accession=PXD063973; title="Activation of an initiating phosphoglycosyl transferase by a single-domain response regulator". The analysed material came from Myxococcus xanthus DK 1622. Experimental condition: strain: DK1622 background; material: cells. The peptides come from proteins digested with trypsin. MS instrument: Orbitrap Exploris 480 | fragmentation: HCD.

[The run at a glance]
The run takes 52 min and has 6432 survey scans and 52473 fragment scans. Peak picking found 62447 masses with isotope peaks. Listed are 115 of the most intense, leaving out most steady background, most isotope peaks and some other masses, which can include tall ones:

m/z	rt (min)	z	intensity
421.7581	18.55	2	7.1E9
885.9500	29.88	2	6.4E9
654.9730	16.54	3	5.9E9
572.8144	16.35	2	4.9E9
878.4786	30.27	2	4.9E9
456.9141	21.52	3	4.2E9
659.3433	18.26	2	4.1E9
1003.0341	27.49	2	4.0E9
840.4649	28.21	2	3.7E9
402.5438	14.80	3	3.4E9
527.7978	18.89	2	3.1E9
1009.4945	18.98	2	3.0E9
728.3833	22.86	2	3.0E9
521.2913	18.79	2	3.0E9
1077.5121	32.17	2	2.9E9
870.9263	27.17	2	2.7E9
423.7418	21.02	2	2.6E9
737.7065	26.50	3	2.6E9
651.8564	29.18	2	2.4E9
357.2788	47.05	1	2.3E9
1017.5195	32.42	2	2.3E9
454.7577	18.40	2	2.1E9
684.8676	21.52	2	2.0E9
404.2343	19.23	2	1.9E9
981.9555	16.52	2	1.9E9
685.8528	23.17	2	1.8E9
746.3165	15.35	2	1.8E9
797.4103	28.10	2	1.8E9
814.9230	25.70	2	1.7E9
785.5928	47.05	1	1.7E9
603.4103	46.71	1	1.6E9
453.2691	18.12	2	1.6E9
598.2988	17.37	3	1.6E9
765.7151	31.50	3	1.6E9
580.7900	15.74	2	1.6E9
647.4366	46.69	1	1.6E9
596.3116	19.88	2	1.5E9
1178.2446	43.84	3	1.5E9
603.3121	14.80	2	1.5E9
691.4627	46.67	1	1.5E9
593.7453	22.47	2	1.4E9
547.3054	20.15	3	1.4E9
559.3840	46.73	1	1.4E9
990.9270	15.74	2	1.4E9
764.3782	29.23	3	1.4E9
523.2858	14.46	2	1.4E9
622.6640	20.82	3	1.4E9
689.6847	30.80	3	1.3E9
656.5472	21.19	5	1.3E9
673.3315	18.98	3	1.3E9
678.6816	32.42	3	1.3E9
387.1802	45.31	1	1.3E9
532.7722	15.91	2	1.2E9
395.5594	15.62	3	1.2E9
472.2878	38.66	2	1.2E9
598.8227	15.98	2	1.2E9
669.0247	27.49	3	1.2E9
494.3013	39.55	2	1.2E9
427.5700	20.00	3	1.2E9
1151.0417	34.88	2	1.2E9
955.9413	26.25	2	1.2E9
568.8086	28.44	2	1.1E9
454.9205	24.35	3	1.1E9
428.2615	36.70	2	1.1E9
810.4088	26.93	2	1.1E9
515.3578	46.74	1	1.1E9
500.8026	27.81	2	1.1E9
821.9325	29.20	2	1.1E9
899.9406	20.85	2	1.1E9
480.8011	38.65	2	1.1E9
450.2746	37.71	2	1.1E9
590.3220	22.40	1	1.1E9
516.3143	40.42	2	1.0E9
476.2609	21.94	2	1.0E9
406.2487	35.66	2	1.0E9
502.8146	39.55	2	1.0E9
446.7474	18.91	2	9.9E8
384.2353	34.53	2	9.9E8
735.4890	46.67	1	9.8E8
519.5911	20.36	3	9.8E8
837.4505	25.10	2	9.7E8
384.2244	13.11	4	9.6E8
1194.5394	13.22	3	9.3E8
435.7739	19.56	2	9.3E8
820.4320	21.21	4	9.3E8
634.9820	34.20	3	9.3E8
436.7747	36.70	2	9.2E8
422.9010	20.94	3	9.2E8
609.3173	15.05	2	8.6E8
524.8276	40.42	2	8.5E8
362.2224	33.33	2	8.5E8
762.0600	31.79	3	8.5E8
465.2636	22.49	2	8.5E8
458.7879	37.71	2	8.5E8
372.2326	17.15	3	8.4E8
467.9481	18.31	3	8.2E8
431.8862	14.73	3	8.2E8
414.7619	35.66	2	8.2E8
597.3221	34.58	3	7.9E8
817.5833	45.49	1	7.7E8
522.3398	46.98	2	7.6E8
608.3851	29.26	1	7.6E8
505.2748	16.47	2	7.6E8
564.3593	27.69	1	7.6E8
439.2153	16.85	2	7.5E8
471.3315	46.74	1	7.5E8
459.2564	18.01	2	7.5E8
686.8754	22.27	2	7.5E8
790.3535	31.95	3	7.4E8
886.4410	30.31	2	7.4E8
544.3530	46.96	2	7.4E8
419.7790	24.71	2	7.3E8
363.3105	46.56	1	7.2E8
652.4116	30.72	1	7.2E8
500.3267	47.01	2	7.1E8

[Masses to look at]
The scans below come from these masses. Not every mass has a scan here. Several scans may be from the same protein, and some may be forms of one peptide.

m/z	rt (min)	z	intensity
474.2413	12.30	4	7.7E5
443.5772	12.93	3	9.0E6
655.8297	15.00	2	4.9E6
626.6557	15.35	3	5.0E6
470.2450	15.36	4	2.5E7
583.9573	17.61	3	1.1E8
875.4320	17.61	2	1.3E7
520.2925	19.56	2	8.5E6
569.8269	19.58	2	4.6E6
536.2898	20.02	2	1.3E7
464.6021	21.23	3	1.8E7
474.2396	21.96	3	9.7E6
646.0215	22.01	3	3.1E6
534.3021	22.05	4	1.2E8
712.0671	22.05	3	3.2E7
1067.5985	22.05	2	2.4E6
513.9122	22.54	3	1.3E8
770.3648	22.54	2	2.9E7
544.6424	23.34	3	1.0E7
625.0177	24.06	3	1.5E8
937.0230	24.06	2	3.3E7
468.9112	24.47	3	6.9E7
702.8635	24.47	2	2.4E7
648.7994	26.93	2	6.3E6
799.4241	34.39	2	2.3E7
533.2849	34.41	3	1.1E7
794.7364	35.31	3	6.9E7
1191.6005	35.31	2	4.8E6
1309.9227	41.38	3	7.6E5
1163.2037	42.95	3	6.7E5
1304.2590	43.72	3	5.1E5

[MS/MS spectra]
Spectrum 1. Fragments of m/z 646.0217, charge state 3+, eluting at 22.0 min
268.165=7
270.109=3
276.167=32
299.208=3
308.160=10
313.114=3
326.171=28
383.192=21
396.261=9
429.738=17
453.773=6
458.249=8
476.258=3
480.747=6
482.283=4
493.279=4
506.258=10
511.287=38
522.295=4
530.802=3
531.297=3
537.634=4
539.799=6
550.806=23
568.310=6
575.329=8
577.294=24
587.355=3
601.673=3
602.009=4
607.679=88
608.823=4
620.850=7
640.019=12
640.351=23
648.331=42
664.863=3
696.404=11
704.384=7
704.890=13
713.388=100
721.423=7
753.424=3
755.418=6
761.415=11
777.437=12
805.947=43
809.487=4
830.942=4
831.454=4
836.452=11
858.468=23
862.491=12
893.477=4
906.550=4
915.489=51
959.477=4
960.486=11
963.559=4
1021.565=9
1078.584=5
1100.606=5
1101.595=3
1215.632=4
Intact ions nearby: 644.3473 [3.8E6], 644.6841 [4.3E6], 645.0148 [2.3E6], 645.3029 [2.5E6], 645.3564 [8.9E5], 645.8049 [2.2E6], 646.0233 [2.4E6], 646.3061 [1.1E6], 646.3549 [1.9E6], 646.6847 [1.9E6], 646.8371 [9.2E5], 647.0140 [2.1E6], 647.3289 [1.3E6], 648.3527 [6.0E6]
Best match: DPLGKPLDGKGPIAATETR (high, 99%)
Source protein: ATP synthase subunit alpha (atpA, Q1CWT2)
What each peak is:
268.165	int. PLG
276.167	y2
299.208	int. LGK
308.160	b3-H2O
326.171	b3
383.192	b4
396.261	int. PLGK
429.738	y8++
458.249	y9++
493.279	b5-H2O
506.258	y4
511.287	b5
522.295	y10++
537.634	y16+++
539.799	b11++
550.806	y11++
568.310	int. PLDGKG
575.329	y17+++
577.294	y5
607.679	y18+++
640.019	parent-H2O+++
640.351	parent-NH3+++
648.331	y6
664.863	y13++
713.388	y14++
721.423	b7
761.415	y7
777.437	y15++
805.947	y16++
830.942	b17++
836.452	b8
858.468	y8
862.491	y17++
893.477	b9
915.489	y9
1021.565	b10
1078.584	b11
1100.606	y11
1215.632	y12

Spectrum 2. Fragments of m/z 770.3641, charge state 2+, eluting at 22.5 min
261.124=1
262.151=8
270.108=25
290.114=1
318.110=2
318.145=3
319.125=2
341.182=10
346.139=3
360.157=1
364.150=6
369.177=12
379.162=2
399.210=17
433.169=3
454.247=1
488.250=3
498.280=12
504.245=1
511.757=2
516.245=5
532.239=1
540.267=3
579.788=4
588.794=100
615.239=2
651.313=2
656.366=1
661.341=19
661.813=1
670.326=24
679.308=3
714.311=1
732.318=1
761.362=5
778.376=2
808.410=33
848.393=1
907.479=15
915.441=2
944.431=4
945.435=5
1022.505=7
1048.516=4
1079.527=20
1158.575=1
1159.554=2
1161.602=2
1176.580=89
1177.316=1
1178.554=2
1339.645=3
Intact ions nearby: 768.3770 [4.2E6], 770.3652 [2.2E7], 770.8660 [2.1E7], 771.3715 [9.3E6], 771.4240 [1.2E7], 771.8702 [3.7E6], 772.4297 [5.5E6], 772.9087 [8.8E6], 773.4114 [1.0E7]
Best match: EAYPGDVFYVHSR (high, 99%)
Source protein: ATP synthase subunit alpha (atpA, Q1CWT2)
What each peak is:
261.124	int. YP
262.151	y2
270.108	int. PGD
318.145	int. YPG
346.139	b3-H2O
364.150	b3
369.177	int. PGDV
399.210	y3
433.169	int. YPGD
454.247	y7++
498.280	y4
511.757	y8++
516.245	int. PGDVF
540.267	y9++
579.788	y10-H2O++
588.794	y10++
615.239	b6-H2O
661.341	y5
661.813	y11-NH3++
670.326	y11++
679.308	int. PGDVFY
714.311	b7-H2O
732.318	b7
761.362	parent-H2O++
808.410	y6
907.479	y7
1022.505	y8
1079.527	y9
1158.575	y10-H2O
1159.554	y10-NH3
1176.580	y10
1339.645	y11

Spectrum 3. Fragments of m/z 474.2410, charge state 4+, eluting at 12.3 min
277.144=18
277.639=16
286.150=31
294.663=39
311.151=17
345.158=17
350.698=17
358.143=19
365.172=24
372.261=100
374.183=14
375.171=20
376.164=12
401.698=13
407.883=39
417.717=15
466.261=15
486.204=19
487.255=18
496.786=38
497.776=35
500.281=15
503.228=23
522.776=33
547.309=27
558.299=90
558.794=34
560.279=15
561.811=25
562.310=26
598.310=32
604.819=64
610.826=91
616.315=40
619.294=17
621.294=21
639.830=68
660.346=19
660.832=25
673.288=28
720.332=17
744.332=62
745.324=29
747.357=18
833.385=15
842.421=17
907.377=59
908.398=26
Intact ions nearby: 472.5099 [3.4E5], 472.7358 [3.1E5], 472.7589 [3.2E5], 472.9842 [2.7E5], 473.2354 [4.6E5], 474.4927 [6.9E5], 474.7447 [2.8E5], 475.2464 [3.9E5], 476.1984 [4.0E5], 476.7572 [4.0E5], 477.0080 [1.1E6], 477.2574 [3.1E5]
Best match: QVM(+15.99)QIYAATNRDDPKK (fairly high, 90%)
Source protein: ATP synthase subunit alpha (atpA, Q1CWT2)
What each peak is:
358.143	b3-NH3
372.261	y3
375.171	b3
486.204	b4-NH3
487.255	y8++
503.228	b4
522.776	y9++
558.299	y10++
598.310	b5-H2O
616.315	b5
639.830	y11++
833.385	b7-NH3

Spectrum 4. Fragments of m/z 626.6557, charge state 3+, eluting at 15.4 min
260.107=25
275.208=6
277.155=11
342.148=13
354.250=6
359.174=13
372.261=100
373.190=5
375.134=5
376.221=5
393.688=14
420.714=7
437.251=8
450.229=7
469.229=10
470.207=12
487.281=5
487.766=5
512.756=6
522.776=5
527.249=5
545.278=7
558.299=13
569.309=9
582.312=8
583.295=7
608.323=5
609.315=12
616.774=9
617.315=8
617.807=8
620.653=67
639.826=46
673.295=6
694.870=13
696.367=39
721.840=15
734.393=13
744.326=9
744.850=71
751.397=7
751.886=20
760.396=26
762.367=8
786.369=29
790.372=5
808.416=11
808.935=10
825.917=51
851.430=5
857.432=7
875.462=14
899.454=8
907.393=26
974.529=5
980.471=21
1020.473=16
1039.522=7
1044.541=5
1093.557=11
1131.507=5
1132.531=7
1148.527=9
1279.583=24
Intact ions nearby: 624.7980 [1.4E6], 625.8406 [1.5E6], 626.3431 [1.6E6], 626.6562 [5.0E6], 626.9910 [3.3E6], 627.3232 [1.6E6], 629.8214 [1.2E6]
Compared with scan 3, this peptide measures about 15.99 Da lighter. Shared peaks include scan 3's y3, y9++, y10++ and y11++. Shifted by that mass: that scan's b3 to 359.174.
Best match: QVMQIYAATNRDDPKK (high, 99%)
Source protein: ATP synthase subunit alpha (atpA, Q1CWT2)
What each peak is:
260.107	int. MQ
275.208	y2
277.155	int. IY
342.148	b3-NH3
354.250	y3-H2O
359.174	b3
372.261	y3
373.190	int. MQI
470.207	b4-NH3
522.776	y9++
558.299	y10++
582.312	b5-H2O
583.295	b5-NH3
620.653	parent-H2O+++
639.826	y11++
696.367	y12++
744.850	b13-H2O++
751.397	y13-H2O++
751.886	y13-NH3++
760.396	y13++
825.917	y14++
857.432	b15-H2O++
1044.541	y9

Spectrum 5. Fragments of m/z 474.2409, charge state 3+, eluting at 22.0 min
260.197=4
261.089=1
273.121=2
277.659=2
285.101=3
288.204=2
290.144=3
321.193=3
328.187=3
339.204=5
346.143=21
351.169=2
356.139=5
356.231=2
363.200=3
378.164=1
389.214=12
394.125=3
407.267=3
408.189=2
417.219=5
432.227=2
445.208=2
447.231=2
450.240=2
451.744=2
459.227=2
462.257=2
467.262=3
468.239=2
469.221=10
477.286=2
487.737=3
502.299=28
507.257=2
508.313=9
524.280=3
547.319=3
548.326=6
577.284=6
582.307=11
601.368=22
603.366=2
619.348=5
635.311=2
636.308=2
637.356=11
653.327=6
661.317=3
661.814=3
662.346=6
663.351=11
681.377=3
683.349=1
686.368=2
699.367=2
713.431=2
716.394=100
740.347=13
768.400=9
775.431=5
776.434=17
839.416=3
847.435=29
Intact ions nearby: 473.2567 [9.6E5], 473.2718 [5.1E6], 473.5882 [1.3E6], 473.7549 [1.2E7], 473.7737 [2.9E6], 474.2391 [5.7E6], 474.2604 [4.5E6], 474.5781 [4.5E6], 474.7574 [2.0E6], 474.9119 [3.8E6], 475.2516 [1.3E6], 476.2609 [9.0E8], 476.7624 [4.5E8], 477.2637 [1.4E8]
Best match: M(+15.99)HALIVYDDLSK (fairly high, 90%)
Source protein: ATP synthase subunit alpha (atpA, Q1CWT2)
What each peak is:
285.101	b2
356.139	b3
462.257	y4
468.239	parent-H2O+++
469.221	b4
577.284	y5
582.307	b5
681.377	b6
740.347	y6
839.416	y7
Apparently also in the isolation window: VMDVLVDR [z=2] - y2 290.144, b3 346.143, y3 389.214, y4 502.299, y5 601.368, y6 716.394, y7 847.435

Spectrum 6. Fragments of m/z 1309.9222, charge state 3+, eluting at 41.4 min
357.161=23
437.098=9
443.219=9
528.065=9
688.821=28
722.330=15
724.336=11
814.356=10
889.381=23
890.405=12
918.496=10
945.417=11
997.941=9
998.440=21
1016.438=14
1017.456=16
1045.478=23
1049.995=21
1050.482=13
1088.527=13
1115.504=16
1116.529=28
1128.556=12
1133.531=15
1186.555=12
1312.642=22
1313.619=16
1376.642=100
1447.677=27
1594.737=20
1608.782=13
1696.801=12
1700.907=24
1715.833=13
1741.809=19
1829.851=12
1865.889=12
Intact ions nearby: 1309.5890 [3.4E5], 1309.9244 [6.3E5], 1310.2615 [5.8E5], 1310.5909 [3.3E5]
Best match: YGAMEYTTVVASNASDPAPMQFFAPYAGVAM(+15.99)GEYFR at M+2 (medium, 65%); else YGAMEYTTVVASN(+0.98)ASDPAPMQFFAPYAGVAM(+15.99)GEYFR at M+1 (very low, 20%)
Source protein: ATP synthase subunit alpha (atpA, Q1CWT2)
What each peak is for the leading candidate:
357.161	int. PMQ
688.821	y12++
722.330	int. PMQFFA
724.336	y13++
889.381	y7
998.440	b9-H2O
1016.438	b9
1045.478	y9
1115.504	b10
1116.529	y10
1133.531	y20++
1186.555	b11
1312.642	y12-CH4SO
1376.642	y12
1447.677	y13
1594.737	y14
1741.809	y15

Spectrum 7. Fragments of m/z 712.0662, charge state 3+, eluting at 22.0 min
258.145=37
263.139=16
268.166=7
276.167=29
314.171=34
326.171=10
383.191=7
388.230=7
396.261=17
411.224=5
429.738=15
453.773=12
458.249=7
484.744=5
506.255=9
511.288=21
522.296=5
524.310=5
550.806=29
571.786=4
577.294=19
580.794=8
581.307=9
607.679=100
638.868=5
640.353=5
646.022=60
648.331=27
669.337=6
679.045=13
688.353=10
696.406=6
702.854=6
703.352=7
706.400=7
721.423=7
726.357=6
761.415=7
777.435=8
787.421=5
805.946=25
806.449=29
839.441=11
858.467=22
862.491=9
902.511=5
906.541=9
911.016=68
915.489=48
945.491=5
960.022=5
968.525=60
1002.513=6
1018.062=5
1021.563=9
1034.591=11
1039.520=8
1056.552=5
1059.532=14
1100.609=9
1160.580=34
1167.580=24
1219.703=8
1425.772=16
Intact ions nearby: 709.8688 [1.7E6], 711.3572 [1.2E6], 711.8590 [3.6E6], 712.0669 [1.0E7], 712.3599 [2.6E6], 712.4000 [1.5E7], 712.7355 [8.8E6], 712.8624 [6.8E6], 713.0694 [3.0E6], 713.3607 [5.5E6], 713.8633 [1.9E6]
Compared with scan 1, this peptide measures about 198.13 Da heavier. Shared peaks include that scan's y9++, y10++, y11, y11++, y15++, y16++, y17++ and y18+++. Shifted by that mass, divided by the ion's charge: that scan's b3 to 524.310 (b5 here), b8 to 1034.591 (b10 here), b10 to 1219.703 (b12 here), b11++ to 638.868 (b13++ here).
Best match: VVDPLGKPLDGKGPIAATETR (high, 99%)
Source protein: ATP synthase subunit alpha (atpA, Q1CWT2)
What each peak is:
268.166	int. PLG
276.167	y2
314.171	b3
326.171	int. DPL
383.191	int. DPLG
396.261	int. PLGK
411.224	b4
429.738	y8++
458.249	y9++
506.255	y4
511.288	int. PLDGK
522.296	y10++
524.310	b5
550.806	y11++
577.294	y5
607.679	y18+++
638.868	b13++
646.022	y19+++
648.331	y6
679.045	y20+++
761.415	y7
777.435	y15++
805.946	y16++
806.449	y16++ iso1
858.467	y8
862.491	y17++
911.016	y18++
915.489	y9
960.022	y19-NH3++
968.525	y19++
1018.062	y20++
1034.591	b10
1100.609	y11
1219.703	b12
1425.772	y14
Apparently also in the isolation window: YVTGGGTVNWGVGR [z=2] - b2 263.139, y4 388.230, y6 688.353, y7 787.421, y9 945.491, y10 1002.513, y11 1059.532, y12 1160.580

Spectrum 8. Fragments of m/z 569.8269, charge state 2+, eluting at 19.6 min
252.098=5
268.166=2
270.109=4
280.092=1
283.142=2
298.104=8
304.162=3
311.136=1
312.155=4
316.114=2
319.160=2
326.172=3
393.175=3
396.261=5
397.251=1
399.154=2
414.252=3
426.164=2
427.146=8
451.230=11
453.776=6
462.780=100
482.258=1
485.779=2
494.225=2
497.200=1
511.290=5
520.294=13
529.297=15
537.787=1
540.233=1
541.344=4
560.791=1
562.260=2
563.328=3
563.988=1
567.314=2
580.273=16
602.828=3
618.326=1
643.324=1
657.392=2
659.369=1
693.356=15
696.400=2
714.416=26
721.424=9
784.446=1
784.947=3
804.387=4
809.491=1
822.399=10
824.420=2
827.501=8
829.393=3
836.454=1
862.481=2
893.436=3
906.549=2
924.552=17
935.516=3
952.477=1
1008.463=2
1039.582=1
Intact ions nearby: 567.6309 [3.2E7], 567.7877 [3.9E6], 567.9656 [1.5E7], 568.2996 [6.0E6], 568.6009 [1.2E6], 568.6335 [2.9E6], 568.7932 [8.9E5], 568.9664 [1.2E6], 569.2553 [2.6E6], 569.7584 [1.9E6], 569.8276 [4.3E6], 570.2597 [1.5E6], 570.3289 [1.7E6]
Best match: VDPLGKPLDGK (high, 99%)
Source protein: ATP synthase subunit alpha (atpA, Q1CWT2)
What each peak is:
268.166	int. PLG
312.155	b3
319.160	y3
326.172	int. DPL
396.261	int. PLGK
414.252	y8++
453.776	y9-H2O++
462.780	y9++
482.258	b5
511.290	y5-H2O
520.294	y10++
529.297	y5
657.392	y6
696.400	y7-H2O
714.416	y7
809.491	y8-H2O
827.501	y8
906.549	y9-H2O
924.552	y9
935.516	b9
1039.582	y10

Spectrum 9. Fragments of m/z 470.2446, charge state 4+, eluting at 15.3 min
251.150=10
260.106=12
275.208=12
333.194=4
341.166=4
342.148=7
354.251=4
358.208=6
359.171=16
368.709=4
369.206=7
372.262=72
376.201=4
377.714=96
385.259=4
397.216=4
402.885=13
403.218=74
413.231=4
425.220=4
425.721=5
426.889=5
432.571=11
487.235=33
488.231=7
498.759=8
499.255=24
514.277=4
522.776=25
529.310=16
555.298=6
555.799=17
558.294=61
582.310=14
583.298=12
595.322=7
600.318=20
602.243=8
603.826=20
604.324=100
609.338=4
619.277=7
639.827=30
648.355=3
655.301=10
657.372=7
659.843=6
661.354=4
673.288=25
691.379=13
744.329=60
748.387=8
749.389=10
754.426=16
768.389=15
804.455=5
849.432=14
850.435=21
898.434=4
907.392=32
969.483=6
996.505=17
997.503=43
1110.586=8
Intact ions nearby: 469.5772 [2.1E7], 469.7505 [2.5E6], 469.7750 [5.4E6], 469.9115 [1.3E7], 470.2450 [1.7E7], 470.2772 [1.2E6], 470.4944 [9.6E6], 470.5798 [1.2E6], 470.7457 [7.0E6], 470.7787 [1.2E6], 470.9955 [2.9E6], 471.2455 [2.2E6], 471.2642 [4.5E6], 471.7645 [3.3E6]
Same neutral mass as scan 4, at another charge and at about the same time. Shared peaks include that scan's b3, y2, y3, y9++, y10++ and y11++.
Best match: QVMQIYAATNRDDPKK (fairly high, 90%)
Source protein: ATP synthase subunit alpha (atpA, Q1CWT2)
What each peak is:
275.208	y2
341.166	b3-H2O
342.148	b3-NH3
354.251	y3-H2O
359.171	b3
372.262	y3
426.889	y11+++
487.235	b4
522.776	y9++
558.294	y10++
582.310	b5-H2O
600.318	b5
639.827	y11++
Apparently also in the isolation window: AEPLFTSEEQKK [z=3] - y5 661.354, y6 748.387, y7 849.432, y8 996.505

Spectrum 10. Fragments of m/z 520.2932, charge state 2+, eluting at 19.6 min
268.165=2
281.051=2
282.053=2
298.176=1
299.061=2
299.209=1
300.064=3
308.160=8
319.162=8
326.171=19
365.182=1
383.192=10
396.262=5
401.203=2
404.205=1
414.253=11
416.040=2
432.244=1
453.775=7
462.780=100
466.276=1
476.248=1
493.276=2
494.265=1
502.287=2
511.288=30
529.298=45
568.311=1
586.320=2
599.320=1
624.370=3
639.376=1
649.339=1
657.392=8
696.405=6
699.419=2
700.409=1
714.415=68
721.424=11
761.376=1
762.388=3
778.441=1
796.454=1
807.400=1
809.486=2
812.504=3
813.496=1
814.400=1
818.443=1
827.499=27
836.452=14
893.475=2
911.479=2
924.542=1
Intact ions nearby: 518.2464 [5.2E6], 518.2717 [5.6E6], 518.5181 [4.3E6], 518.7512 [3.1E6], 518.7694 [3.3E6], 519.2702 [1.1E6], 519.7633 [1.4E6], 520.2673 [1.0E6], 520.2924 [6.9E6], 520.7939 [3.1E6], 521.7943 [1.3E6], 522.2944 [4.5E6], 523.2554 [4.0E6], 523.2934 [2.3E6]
Compared with scan 8, the neutral mass is about 99.07 Da lighter. The two peak together, so the shorter may have broken off the longer in the ion source. Shared peaks include that scan's y3, y5, y6, y7, y8, y8++ and y9++. Shifted by that mass: scan 8's b5 to 383.192 (b4 here), b9 to 836.452 (b8 here).
Best match: DPLGKPLDGK (high, 99%)
Source protein: ATP synthase subunit alpha (atpA, Q1CWT2)
What each peak is:
268.165	int. PLG
298.176	a3
299.209	int. LGK
308.160	b3-H2O
319.162	y3
326.171	b3
365.182	b4-H2O
383.192	b4
396.262	int. PLGK
414.253	y8++
432.244	y4
453.775	y9-H2O++
462.780	y9++
493.276	b5-H2O
494.265	b5-NH3
511.288	b5
529.298	y5
657.392	y6
696.405	y7-H2O
714.415	y7
721.424	b7
809.486	y8-H2O
818.443	b8-H2O
827.499	y8
836.452	b8
893.475	b9

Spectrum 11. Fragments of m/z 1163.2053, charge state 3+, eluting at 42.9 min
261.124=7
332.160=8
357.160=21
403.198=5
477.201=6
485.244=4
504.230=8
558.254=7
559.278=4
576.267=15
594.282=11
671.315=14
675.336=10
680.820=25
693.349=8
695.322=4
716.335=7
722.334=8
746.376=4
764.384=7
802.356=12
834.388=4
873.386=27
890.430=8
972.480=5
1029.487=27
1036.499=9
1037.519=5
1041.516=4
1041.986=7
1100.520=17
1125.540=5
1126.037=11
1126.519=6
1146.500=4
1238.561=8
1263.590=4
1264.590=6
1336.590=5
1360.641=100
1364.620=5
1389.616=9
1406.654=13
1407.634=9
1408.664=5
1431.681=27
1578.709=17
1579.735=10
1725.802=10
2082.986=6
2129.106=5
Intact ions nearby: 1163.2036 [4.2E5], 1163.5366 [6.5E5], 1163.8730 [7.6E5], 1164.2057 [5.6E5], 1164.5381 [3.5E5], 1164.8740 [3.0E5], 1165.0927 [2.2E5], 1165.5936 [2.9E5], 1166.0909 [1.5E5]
Best match: EYTTVVASNASDPAPMQFFAPYAGVAMGEYFR (high, 99%)
Source protein: ATP synthase subunit alpha (atpA, Q1CWT2)
What each peak is:
261.124	int. PY
332.160	int. APY
357.160	int. PMQ
403.198	int. APYA
477.201	b4-H2O
485.244	y3
504.230	int. PMQF
576.267	b5-H2O
594.282	b5
671.315	y5
675.336	b6-H2O
680.820	y12++
693.349	b6
716.335	y13++
722.334	int. PMQFFA
746.376	b7-H2O
764.384	b7
802.356	y6
873.386	y7
1029.487	y9
1036.499	b10
1100.520	y10
1125.540	y20++
1126.037	y20++ iso1
1238.561	b12
1263.590	y11
1264.590	y11 iso1
1360.641	y12
1389.616	b14-NH3
1406.654	b14
1431.681	y13
1725.802	y15

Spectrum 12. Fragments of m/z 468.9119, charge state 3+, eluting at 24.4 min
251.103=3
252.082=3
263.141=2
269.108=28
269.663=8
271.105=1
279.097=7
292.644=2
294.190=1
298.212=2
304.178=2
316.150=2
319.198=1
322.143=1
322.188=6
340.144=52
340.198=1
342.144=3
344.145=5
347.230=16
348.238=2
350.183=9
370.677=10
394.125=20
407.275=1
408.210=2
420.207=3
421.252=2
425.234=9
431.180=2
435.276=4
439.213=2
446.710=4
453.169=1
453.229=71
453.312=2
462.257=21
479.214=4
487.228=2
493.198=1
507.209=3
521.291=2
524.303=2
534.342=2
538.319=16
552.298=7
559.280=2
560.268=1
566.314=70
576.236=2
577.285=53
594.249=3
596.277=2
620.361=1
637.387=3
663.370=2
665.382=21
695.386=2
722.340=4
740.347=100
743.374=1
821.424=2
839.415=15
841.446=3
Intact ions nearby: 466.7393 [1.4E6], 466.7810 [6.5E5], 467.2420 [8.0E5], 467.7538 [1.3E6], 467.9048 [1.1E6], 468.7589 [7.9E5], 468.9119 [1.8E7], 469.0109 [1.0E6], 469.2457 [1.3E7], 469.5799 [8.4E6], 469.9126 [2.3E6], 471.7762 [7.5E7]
Against scan 5, the neutral mass is about 15.99 Da lighter. Recurring here: scan 5's y4, y5, y6 and y7. Moved by the same mass: scan 5's b2 to 269.108, b3 to 340.144, b4 to 453.229, b5 to 566.314, b6 to 665.382.
Best match: MHALIVYDDLSK (high, 99%)
Source protein: ATP synthase subunit alpha (atpA, Q1CWT2)
What each peak is:
251.103	int. YD-CO
263.141	int. VY
269.108	b2
279.097	int. YD
298.212	int. ALI
316.150	int. DLS
322.188	int. HAL
340.144	b3
344.145	int. DDL
347.230	y3
370.677	y6++
394.125	int. YDD
425.234	a4
431.180	int. DDLS
435.276	int. HALI
453.229	b4
462.257	y4
493.198	int. VYDD
507.209	int. YDDL
538.319	a5
566.314	b5
577.285	y5
637.387	a6
665.382	b6
722.340	y6-H2O
740.347	y6
839.415	y7

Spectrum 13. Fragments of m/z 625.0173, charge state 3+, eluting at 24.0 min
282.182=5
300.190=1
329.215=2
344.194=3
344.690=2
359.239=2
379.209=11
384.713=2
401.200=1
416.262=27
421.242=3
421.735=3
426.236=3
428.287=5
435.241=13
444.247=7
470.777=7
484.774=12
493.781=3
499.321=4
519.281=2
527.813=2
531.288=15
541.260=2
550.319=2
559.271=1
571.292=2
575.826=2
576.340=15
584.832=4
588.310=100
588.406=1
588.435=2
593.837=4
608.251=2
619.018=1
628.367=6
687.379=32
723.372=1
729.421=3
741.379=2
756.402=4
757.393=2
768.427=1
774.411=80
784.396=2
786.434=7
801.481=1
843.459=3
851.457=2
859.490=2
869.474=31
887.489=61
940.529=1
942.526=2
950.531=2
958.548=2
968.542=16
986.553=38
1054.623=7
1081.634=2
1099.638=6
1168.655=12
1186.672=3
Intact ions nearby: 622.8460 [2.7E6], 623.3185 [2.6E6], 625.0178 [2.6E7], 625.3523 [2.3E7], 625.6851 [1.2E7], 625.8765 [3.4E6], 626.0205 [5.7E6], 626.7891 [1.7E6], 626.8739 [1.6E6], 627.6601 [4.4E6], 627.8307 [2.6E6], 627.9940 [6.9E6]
Best match: KVTVAETGTVLSVGDGIAR (high, 99%)
Source protein: ATP synthase subunit alpha (atpA, Q1CWT2)
What each peak is:
282.182	int. VTV-H2O
300.190	int. VTV
329.215	b3
344.194	y7++
359.239	y3
384.713	b8-H2O++
401.200	int. TVAE
416.262	y4
428.287	b4
435.241	b9-H2O++
444.247	b9++
484.774	b10-H2O++
493.781	b10++
499.321	b5
531.288	y5
550.319	b11++
571.292	y6-NH3
584.832	b12-H2O++
588.310	y6
593.837	b12++
619.018	parent-H2O+++
628.367	b6
687.379	y7
723.372	y15++
729.421	b7
756.402	y8-H2O
757.393	y8-NH3
768.427	b8-H2O
774.411	y8
786.434	b8
859.490	a9
869.474	b9-H2O
887.489	b9
968.542	b10-H2O
986.553	b10
1081.634	b11-H2O
1099.638	b11
1168.655	b12-H2O
1186.672	b12

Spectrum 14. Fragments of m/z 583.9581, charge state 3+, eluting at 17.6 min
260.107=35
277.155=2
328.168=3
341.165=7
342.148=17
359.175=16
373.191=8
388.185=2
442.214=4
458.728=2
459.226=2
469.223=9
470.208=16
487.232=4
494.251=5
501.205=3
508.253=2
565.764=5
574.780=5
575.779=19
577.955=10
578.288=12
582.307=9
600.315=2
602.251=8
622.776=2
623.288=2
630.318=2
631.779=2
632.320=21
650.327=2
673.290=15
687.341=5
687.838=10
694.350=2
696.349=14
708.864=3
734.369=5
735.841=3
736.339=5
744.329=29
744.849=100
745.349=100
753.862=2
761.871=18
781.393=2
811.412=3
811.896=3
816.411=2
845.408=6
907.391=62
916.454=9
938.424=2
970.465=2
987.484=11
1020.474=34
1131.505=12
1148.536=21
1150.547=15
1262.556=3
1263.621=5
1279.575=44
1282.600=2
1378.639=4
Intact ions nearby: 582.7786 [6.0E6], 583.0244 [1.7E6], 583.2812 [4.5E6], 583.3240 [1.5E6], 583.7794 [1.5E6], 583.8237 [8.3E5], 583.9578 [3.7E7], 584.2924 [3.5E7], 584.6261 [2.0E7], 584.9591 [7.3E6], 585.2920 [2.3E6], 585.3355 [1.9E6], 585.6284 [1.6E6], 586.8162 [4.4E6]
Relative to scan 4, the neutral mass is about 128.09 Da lighter. The peaks in common include that scan's b3. Moved by the same mass, divided by the ion's charge: that scan's y9 to 916.454 (y8 here), y9++ to 458.728 (y8++ here), y10++ to 494.251 (y9++ here), y11++ to 575.779 (y10++ here), y12++ to 632.320 (y11++ here).
Best match: QVMQIYAATNRDDPK (high, 99%)
Source protein: ATP synthase subunit alpha (atpA, Q1CWT2)
What each peak is:
260.107	int. MQ
277.155	int. IY
341.165	b3-H2O
342.148	b3-NH3
359.175	b3
373.191	int. MQI
458.728	y8++
469.223	b4-H2O
470.208	b4-NH3
487.232	b4
494.251	y9++
501.205	int. NRDD
575.779	y10++
577.955	parent-H2O+++
578.288	parent-NH3+++
582.307	b5-H2O
600.315	b5
630.318	y5
632.320	y11++
687.341	b12-H2O++
687.838	b12-NH3++
696.349	b12++
744.849	b13-H2O++
745.349	b13-NH3++
753.862	b13++
761.871	y13++
811.412	y14++
816.411	b7-H2O
845.408	y7
916.454	y8
970.465	y9-NH3
987.484	y9
1150.547	y10
1263.621	y11

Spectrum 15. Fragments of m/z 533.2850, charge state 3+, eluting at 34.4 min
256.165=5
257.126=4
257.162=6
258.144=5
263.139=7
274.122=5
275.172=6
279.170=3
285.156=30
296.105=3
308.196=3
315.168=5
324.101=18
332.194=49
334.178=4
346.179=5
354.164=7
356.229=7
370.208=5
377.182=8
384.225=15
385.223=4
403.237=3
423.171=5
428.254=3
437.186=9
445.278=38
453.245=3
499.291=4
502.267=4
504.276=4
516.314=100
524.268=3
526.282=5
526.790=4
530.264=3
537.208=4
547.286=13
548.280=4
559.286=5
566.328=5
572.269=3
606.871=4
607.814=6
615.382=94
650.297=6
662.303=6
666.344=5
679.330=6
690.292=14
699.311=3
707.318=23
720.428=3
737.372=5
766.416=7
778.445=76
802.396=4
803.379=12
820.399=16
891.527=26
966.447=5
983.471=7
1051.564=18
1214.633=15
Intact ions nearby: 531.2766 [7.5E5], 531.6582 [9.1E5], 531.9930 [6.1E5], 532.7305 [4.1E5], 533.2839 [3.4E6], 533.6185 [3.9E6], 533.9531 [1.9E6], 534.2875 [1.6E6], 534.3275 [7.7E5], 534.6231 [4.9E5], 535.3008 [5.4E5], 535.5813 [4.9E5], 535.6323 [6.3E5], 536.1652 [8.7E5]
Best match: GLNVYC(+57.02)IYVAIGQK (high, 99%)
Source protein: ATP synthase subunit alpha (atpA, Q1CWT2)
What each peak is:
257.162	a3
258.144	y2-NH3
263.139	int. VY
274.122	int. C(+57.02)I
275.172	y2
285.156	b3
296.105	int. YC(+57.02)-CO
308.196	y6++
315.168	y3-NH3
324.101	int. YC(+57.02)
332.194	y3
334.178	int. YVA
356.229	a4
370.208	int. AIGQ
377.182	int. NVY
384.225	b4
423.171	int. VYC(+57.02)
428.254	y4-NH3
437.186	int. YC(+57.02)I
445.278	y4
499.291	y5-NH3
516.314	y5
526.282	y9++
530.264	b5-NH3
547.286	b5
607.814	y10++
615.382	y6
690.292	b6-NH3
707.318	b6
778.445	y7
802.396	b7-H2O
803.379	b7-NH3
820.399	b7
891.527	y8
966.447	b8-NH3
983.471	b8
1051.564	y9
1214.633	y10

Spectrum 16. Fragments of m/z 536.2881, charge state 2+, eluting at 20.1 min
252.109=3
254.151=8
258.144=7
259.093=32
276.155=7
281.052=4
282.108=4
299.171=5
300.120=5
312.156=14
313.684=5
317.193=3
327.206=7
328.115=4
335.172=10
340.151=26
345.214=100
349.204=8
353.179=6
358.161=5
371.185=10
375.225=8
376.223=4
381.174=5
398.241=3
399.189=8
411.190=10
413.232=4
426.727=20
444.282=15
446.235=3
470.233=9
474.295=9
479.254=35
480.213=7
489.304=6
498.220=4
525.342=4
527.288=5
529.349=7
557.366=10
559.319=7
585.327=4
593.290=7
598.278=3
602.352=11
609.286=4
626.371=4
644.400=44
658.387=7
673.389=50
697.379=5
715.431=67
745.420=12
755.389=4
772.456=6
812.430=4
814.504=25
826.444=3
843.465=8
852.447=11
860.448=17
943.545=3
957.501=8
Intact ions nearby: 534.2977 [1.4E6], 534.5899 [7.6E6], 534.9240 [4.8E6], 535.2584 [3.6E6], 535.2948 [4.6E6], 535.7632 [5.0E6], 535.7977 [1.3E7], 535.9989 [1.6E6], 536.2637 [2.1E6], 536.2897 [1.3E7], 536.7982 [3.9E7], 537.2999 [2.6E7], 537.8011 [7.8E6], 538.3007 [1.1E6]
Best match: (-17.03)-QSTVAQVVEK (high, 99%)
Source protein: ATP synthase subunit alpha (atpA, Q1CWT2)
What each peak is:
258.144	y2-H2O
276.155	y2
282.108	b3-H2O
300.120	b3
375.225	y3
381.174	b4-H2O
399.189	b4
474.295	y4
527.288	parent-H2O++
585.327	y5-NH3
598.278	b6
602.352	y5
673.389	y6
772.456	y7
Apparently also in the isolation window: EEVASLVPTK [z=2] - b2 259.093, y3 345.214, b3 358.161, y4 444.282, y5 557.366, y6 644.400, y8 814.504, y9 943.545

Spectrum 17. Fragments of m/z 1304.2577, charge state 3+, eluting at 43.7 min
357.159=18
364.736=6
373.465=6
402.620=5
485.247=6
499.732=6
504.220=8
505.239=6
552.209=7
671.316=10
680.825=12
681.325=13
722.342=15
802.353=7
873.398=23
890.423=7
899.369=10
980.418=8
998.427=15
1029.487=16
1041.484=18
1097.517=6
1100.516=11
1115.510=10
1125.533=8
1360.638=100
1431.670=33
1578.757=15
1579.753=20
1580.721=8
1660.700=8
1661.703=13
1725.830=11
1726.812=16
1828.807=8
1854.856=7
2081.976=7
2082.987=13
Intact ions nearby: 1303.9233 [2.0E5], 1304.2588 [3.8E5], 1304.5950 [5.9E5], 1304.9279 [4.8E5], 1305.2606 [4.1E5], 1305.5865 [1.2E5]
Best match: YGAMEYTTVVASNASDPAPMQFFAPYAGVAMGEYFR at M+1 (medium, 65%); else FGAM(+15.99)EYTTVVASNASDPAPMQFFAPYAGVAMGEYFR at M+1 (very low, 15%)
Source protein: ATP synthase subunit alpha (atpA, Q1CWT2), if the peptide is right
What each peak is for the leading candidate:
357.159	int. PMQ
485.247	y3
552.209	b5
671.316	y5
680.825	y12++
681.325	y12++ iso1
802.353	y6
873.398	y7
899.369	b8-H2O
998.427	b9-H2O
1029.487	y9
1041.484	y18++
1097.517	b10-H2O
1100.516	y10
1115.510	b10
1125.533	y20++
1360.638	y12
1431.670	y13
1578.757	y14
1579.753	y14 iso1
1660.700	b16
1661.703	b16 iso1
1725.830	y15
1828.807	b18
2081.976	y18
2082.987	y18 iso1

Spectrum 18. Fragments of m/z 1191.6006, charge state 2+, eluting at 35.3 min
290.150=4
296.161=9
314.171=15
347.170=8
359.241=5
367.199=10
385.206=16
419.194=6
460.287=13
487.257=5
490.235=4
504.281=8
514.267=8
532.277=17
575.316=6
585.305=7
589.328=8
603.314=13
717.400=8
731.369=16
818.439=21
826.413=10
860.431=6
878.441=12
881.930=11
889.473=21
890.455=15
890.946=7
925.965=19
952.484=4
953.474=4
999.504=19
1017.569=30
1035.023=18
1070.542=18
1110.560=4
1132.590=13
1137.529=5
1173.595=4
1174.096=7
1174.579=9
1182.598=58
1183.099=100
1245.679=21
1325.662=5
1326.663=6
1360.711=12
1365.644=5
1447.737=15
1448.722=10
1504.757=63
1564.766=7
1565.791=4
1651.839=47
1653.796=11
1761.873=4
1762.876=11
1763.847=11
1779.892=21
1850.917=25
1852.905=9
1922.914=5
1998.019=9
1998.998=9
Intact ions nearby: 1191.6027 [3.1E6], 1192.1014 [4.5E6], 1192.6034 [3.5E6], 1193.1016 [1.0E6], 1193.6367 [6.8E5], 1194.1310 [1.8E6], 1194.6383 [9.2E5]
Best match: ELAAFAQFGSDLDKATQETLAR (high, 99%)
Source protein: ATP synthase subunit alpha (atpA, Q1CWT2)
What each peak is:
290.150	int. AAF
296.161	b3-H2O
314.171	b3
347.170	int. FAQ
359.241	y3
367.199	b4-H2O
385.206	b4
460.287	y4
504.281	a5
514.267	b5-H2O
532.277	b5
575.316	a6
585.305	b6-H2O
589.328	y5
603.314	b6
717.400	y6
731.369	b7
818.439	y7
826.413	y15++
860.431	b8-H2O
878.441	b8
881.930	y16-NH3++
889.473	y8
890.455	y16++
925.965	y17++
999.504	y18++
1017.569	y9
1035.023	y19++
1070.542	y20++
1132.590	y10
1137.529	b11
1182.598	parent-H2O++
1183.099	parent-NH3++
1245.679	y11
1360.711	y12
1365.644	b13
1447.737	y13
1504.757	y14
1564.766	b15
1651.839	y15
1761.873	y16-H2O
1762.876	y16-NH3
1779.892	y16
1850.917	y17
1922.914	b18
1998.019	y18

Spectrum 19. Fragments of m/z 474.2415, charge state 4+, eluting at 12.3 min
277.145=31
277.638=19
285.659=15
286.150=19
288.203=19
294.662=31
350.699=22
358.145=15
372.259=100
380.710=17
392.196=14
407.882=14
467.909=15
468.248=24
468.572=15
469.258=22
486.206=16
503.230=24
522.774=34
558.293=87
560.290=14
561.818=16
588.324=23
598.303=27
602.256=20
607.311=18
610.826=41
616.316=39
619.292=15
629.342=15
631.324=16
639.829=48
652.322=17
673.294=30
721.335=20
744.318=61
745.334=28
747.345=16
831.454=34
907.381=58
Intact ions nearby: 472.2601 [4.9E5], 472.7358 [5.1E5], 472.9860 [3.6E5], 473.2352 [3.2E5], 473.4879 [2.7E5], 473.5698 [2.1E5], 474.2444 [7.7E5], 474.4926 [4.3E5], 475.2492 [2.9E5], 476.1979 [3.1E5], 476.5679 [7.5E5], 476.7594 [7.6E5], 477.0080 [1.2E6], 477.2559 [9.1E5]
The same precursor as scan 3 and at about the same time. Recurring here: that scan's b4, b5, y3, y9++, y10++ and y11++.
Best match: QVM(+15.99)QIYAATNRDDPKK (fairly high, 90%)
Source protein: ATP synthase subunit alpha (atpA, Q1CWT2)
What each peak is:
358.145	b3-NH3
372.259	y3
486.206	b4-NH3
503.230	b4
522.774	y9++
558.293	y10++
598.303	b5-H2O
616.316	b5
631.324	y11-NH3++
639.829	y11++

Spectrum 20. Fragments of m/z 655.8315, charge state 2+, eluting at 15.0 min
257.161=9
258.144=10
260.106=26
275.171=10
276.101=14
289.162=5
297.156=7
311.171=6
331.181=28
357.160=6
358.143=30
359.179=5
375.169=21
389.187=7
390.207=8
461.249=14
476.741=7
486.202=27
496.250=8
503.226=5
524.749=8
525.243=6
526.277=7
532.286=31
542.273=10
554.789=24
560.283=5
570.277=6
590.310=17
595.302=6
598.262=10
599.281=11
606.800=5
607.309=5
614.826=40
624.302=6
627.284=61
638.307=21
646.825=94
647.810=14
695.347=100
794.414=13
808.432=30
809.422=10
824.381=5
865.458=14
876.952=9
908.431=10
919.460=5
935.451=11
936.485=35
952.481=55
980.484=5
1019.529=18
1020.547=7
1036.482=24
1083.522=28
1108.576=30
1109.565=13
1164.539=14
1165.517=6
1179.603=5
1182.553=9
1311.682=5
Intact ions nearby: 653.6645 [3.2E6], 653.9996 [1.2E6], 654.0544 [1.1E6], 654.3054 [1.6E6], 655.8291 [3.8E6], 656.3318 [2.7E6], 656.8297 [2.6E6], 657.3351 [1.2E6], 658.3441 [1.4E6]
Best match: QVM(+15.99)QIYAATNR (high, 99%)
Source protein: ATP synthase subunit alpha (atpA, Q1CWT2)
What each peak is:
276.101	int. M(+15.99)Q
289.162	y2
311.171	b3-CH4SO
357.160	b3-H2O
358.143	b3-NH3
375.169	b3
389.187	int. M(+15.99)QI
390.207	y3
461.249	y4
486.202	b4-NH3
503.226	b4
532.286	y5
542.273	y9++
599.281	b5-NH3
646.825	parent-H2O++
695.347	y6
808.432	y7
919.460	y8-NH3
936.485	y8
1019.529	y9-CH4SO
1083.522	y9

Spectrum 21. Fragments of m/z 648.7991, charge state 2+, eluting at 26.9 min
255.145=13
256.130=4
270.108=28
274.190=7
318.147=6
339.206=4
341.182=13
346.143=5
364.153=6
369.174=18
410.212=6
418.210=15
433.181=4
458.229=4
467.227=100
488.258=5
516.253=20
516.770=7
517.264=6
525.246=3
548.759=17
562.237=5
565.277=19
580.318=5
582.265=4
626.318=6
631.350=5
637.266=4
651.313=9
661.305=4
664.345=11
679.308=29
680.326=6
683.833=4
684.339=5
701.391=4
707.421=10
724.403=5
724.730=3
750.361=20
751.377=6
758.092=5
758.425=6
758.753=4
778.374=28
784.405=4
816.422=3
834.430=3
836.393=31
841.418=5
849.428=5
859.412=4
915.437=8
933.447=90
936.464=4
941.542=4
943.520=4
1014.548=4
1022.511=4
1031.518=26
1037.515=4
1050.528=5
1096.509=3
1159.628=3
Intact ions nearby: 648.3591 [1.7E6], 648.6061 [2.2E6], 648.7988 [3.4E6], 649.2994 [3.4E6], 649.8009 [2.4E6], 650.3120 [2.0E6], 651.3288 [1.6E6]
Relative to scan 2, this peptide measures about 243.13 Da lighter. Recurring here: scan 2's b3. Shifted by that mass: scan 2's y4 to 255.145 (y2 here), y5 to 418.210 (y3 here), y6 to 565.277 (y4 here), y7 to 664.345 (y5 here), y9 to 836.393 (y7 here).
Best match: EAYPGDVFYVH (high, 99%)
Source protein: ATP synthase subunit alpha (atpA, Q1CWT2)
What each peak is:
255.145	y2
270.108	int. PGD
318.147	int. YPG
346.143	b3-H2O
364.153	b3
369.174	int. PGDV
418.210	y3
467.227	y8++
548.759	y9++
565.277	y4
664.345	y5
679.308	int. PGDVFY
836.393	y7
915.437	y8-H2O
933.447	y8
1096.509	y9

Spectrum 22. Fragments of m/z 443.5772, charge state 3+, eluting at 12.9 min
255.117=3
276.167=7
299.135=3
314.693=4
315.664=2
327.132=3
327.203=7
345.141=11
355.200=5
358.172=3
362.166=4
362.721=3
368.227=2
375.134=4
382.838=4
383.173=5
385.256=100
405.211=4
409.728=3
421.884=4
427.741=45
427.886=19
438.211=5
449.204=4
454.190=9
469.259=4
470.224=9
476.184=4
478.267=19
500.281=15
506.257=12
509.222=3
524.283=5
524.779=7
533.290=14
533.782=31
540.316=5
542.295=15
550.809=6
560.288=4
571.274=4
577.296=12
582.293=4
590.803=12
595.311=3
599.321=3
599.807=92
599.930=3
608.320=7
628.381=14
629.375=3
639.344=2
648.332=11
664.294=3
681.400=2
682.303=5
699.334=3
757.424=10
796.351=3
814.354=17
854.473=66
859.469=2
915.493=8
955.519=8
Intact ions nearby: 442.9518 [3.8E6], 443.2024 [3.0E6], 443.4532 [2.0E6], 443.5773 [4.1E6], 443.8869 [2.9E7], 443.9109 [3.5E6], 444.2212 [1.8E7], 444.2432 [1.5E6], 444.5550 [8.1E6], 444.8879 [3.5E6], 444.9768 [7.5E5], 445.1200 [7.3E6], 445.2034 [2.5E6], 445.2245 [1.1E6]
Against scan 1, this peptide measures about 607.33 Da lighter. Recurring here: scan 1's y2, y4, y5, y6, y9 and y11++.
Best match: LDGKGPIAATETR (high, 99%)
Source protein: ATP synthase subunit alpha (atpA, Q1CWT2)
What each peak is:
276.167	y2
315.664	y6-H2O++
358.172	int. DGKG
405.211	y3
506.257	y4
542.295	y11-NH3++
550.809	y11++
577.296	y5
599.321	y12-H2O++
599.807	y12-NH3++
608.320	y12++
648.332	y6
681.400	b7
915.493	y9

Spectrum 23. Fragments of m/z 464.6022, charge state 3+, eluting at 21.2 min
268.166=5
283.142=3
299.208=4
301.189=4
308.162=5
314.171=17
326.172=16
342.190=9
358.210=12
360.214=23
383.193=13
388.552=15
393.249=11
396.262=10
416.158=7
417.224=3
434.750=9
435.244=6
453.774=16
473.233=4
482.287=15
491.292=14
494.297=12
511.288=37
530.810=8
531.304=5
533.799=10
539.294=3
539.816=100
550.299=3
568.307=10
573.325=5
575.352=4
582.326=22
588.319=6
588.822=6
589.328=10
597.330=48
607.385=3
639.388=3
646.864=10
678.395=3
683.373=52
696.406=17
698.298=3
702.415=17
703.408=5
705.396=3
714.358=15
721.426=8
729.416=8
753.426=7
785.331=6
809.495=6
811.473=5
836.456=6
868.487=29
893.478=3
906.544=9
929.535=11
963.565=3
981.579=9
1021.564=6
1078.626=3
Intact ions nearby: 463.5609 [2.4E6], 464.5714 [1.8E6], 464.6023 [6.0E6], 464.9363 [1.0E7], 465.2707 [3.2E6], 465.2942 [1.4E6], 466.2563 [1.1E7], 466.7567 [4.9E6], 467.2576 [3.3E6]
Relative to scan 7, the neutral mass is about 742.39 Da lighter. The peaks in common include that scan's b3. Moved by the same mass, divided by the ion's charge: scan 7's y11 to 358.210 (y4 here), y14 to 683.373 (y7 here), y16++ to 434.750 (y9++ here), y17++ to 491.292 (y10++ here), y18++ to 539.816 (y11++ here).
Best match: VVDPLGKPLDGKGP (high, 99%)
Source protein: ATP synthase subunit alpha (atpA, Q1CWT2)
What each peak is:
268.166	int. PLG
299.208	int. LGK
301.189	y3
314.171	b3
326.172	int. DPL
342.190	y7++
358.210	y4
360.214	y11+++
383.193	int. DPLG
396.262	int. PLGK
434.750	y9++
473.233	y5
482.287	y10-H2O++
491.292	y10++
511.288	int. PLDGK
530.810	y11-H2O++
531.304	y11-NH3++
539.816	y11++
568.307	y6-H2O
588.319	y12-H2O++
588.822	y12-NH3++
597.330	y12++
646.864	y13++
683.373	y7
811.473	y8
868.487	y9
963.565	y10-H2O
981.579	y10
1078.626	y11

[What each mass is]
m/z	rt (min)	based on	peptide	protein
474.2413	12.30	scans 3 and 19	QVM(+15.99)QIYAATNRDDPKK	atpA
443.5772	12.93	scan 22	LDGKGPIAATETR	atpA
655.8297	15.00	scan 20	QVM(+15.99)QIYAATNR	atpA
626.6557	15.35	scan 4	QVMQIYAATNRDDPKK	atpA
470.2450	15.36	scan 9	QVMQIYAATNRDDPKK	atpA
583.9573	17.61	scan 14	QVMQIYAATNRDDPK	atpA
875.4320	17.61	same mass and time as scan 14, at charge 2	QVMQIYAATNRDDPK	atpA
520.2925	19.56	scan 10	DPLGKPLDGK	atpA
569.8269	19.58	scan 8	VDPLGKPLDGK	atpA
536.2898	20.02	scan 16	(-17.03)-QSTVAQVVEK	atpA
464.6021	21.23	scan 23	VVDPLGKPLDGKGP	atpA
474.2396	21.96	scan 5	M(+15.99)HALIVYDDLSK	atpA
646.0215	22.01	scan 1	DPLGKPLDGKGPIAATETR	atpA
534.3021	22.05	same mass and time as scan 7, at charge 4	VVDPLGKPLDGKGPIAATETR	atpA
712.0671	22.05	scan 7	VVDPLGKPLDGKGPIAATETR	atpA
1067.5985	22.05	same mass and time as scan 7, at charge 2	VVDPLGKPLDGKGPIAATETR	atpA
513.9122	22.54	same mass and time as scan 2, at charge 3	EAYPGDVFYVHSR	atpA
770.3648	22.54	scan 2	EAYPGDVFYVHSR	atpA
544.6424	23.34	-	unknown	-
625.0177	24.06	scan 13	KVTVAETGTVLSVGDGIAR	atpA
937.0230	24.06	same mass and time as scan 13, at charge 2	KVTVAETGTVLSVGDGIAR	atpA
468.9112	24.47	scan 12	MHALIVYDDLSK	atpA
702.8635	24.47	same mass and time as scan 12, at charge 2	MHALIVYDDLSK	atpA
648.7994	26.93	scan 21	EAYPGDVFYVH	atpA
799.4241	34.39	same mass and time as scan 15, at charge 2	GLNVYC(+57.02)IYVAIGQK	atpA
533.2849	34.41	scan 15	GLNVYC(+57.02)IYVAIGQK	atpA
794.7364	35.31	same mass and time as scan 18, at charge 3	ELAAFAQFGSDLDKATQETLAR	atpA
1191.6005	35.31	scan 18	ELAAFAQFGSDLDKATQETLAR	atpA
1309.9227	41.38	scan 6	YGAMEYTTVVASNASDPAPMQFFAPYAGVAM(+15.99)GEYFR at M+2 (uncertain)	atpA
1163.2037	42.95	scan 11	EYTTVVASNASDPAPMQFFAPYAGVAMGEYFR	atpA
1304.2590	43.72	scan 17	YGAMEYTTVVASNASDPAPMQFFAPYAGVAMGEYFR at M+1 (uncertain)	atpA, if the peptide is right

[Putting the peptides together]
- Scans 1, 2, 3, 4, 5, 6, 7, 8, 9, 10, 11, 12, 13, 14, 15, 16, 18, 19, 20, 21, 22 and 23: 18 peptides of ATP synthase subunit alpha (atpA, Q1CWT2). These scans cover residues 22-40, 107-127, 188-211, 215-250, 254-265, 284-296, 391-412 and 433-448 of its 515 residues. Scan 17 may belong here too.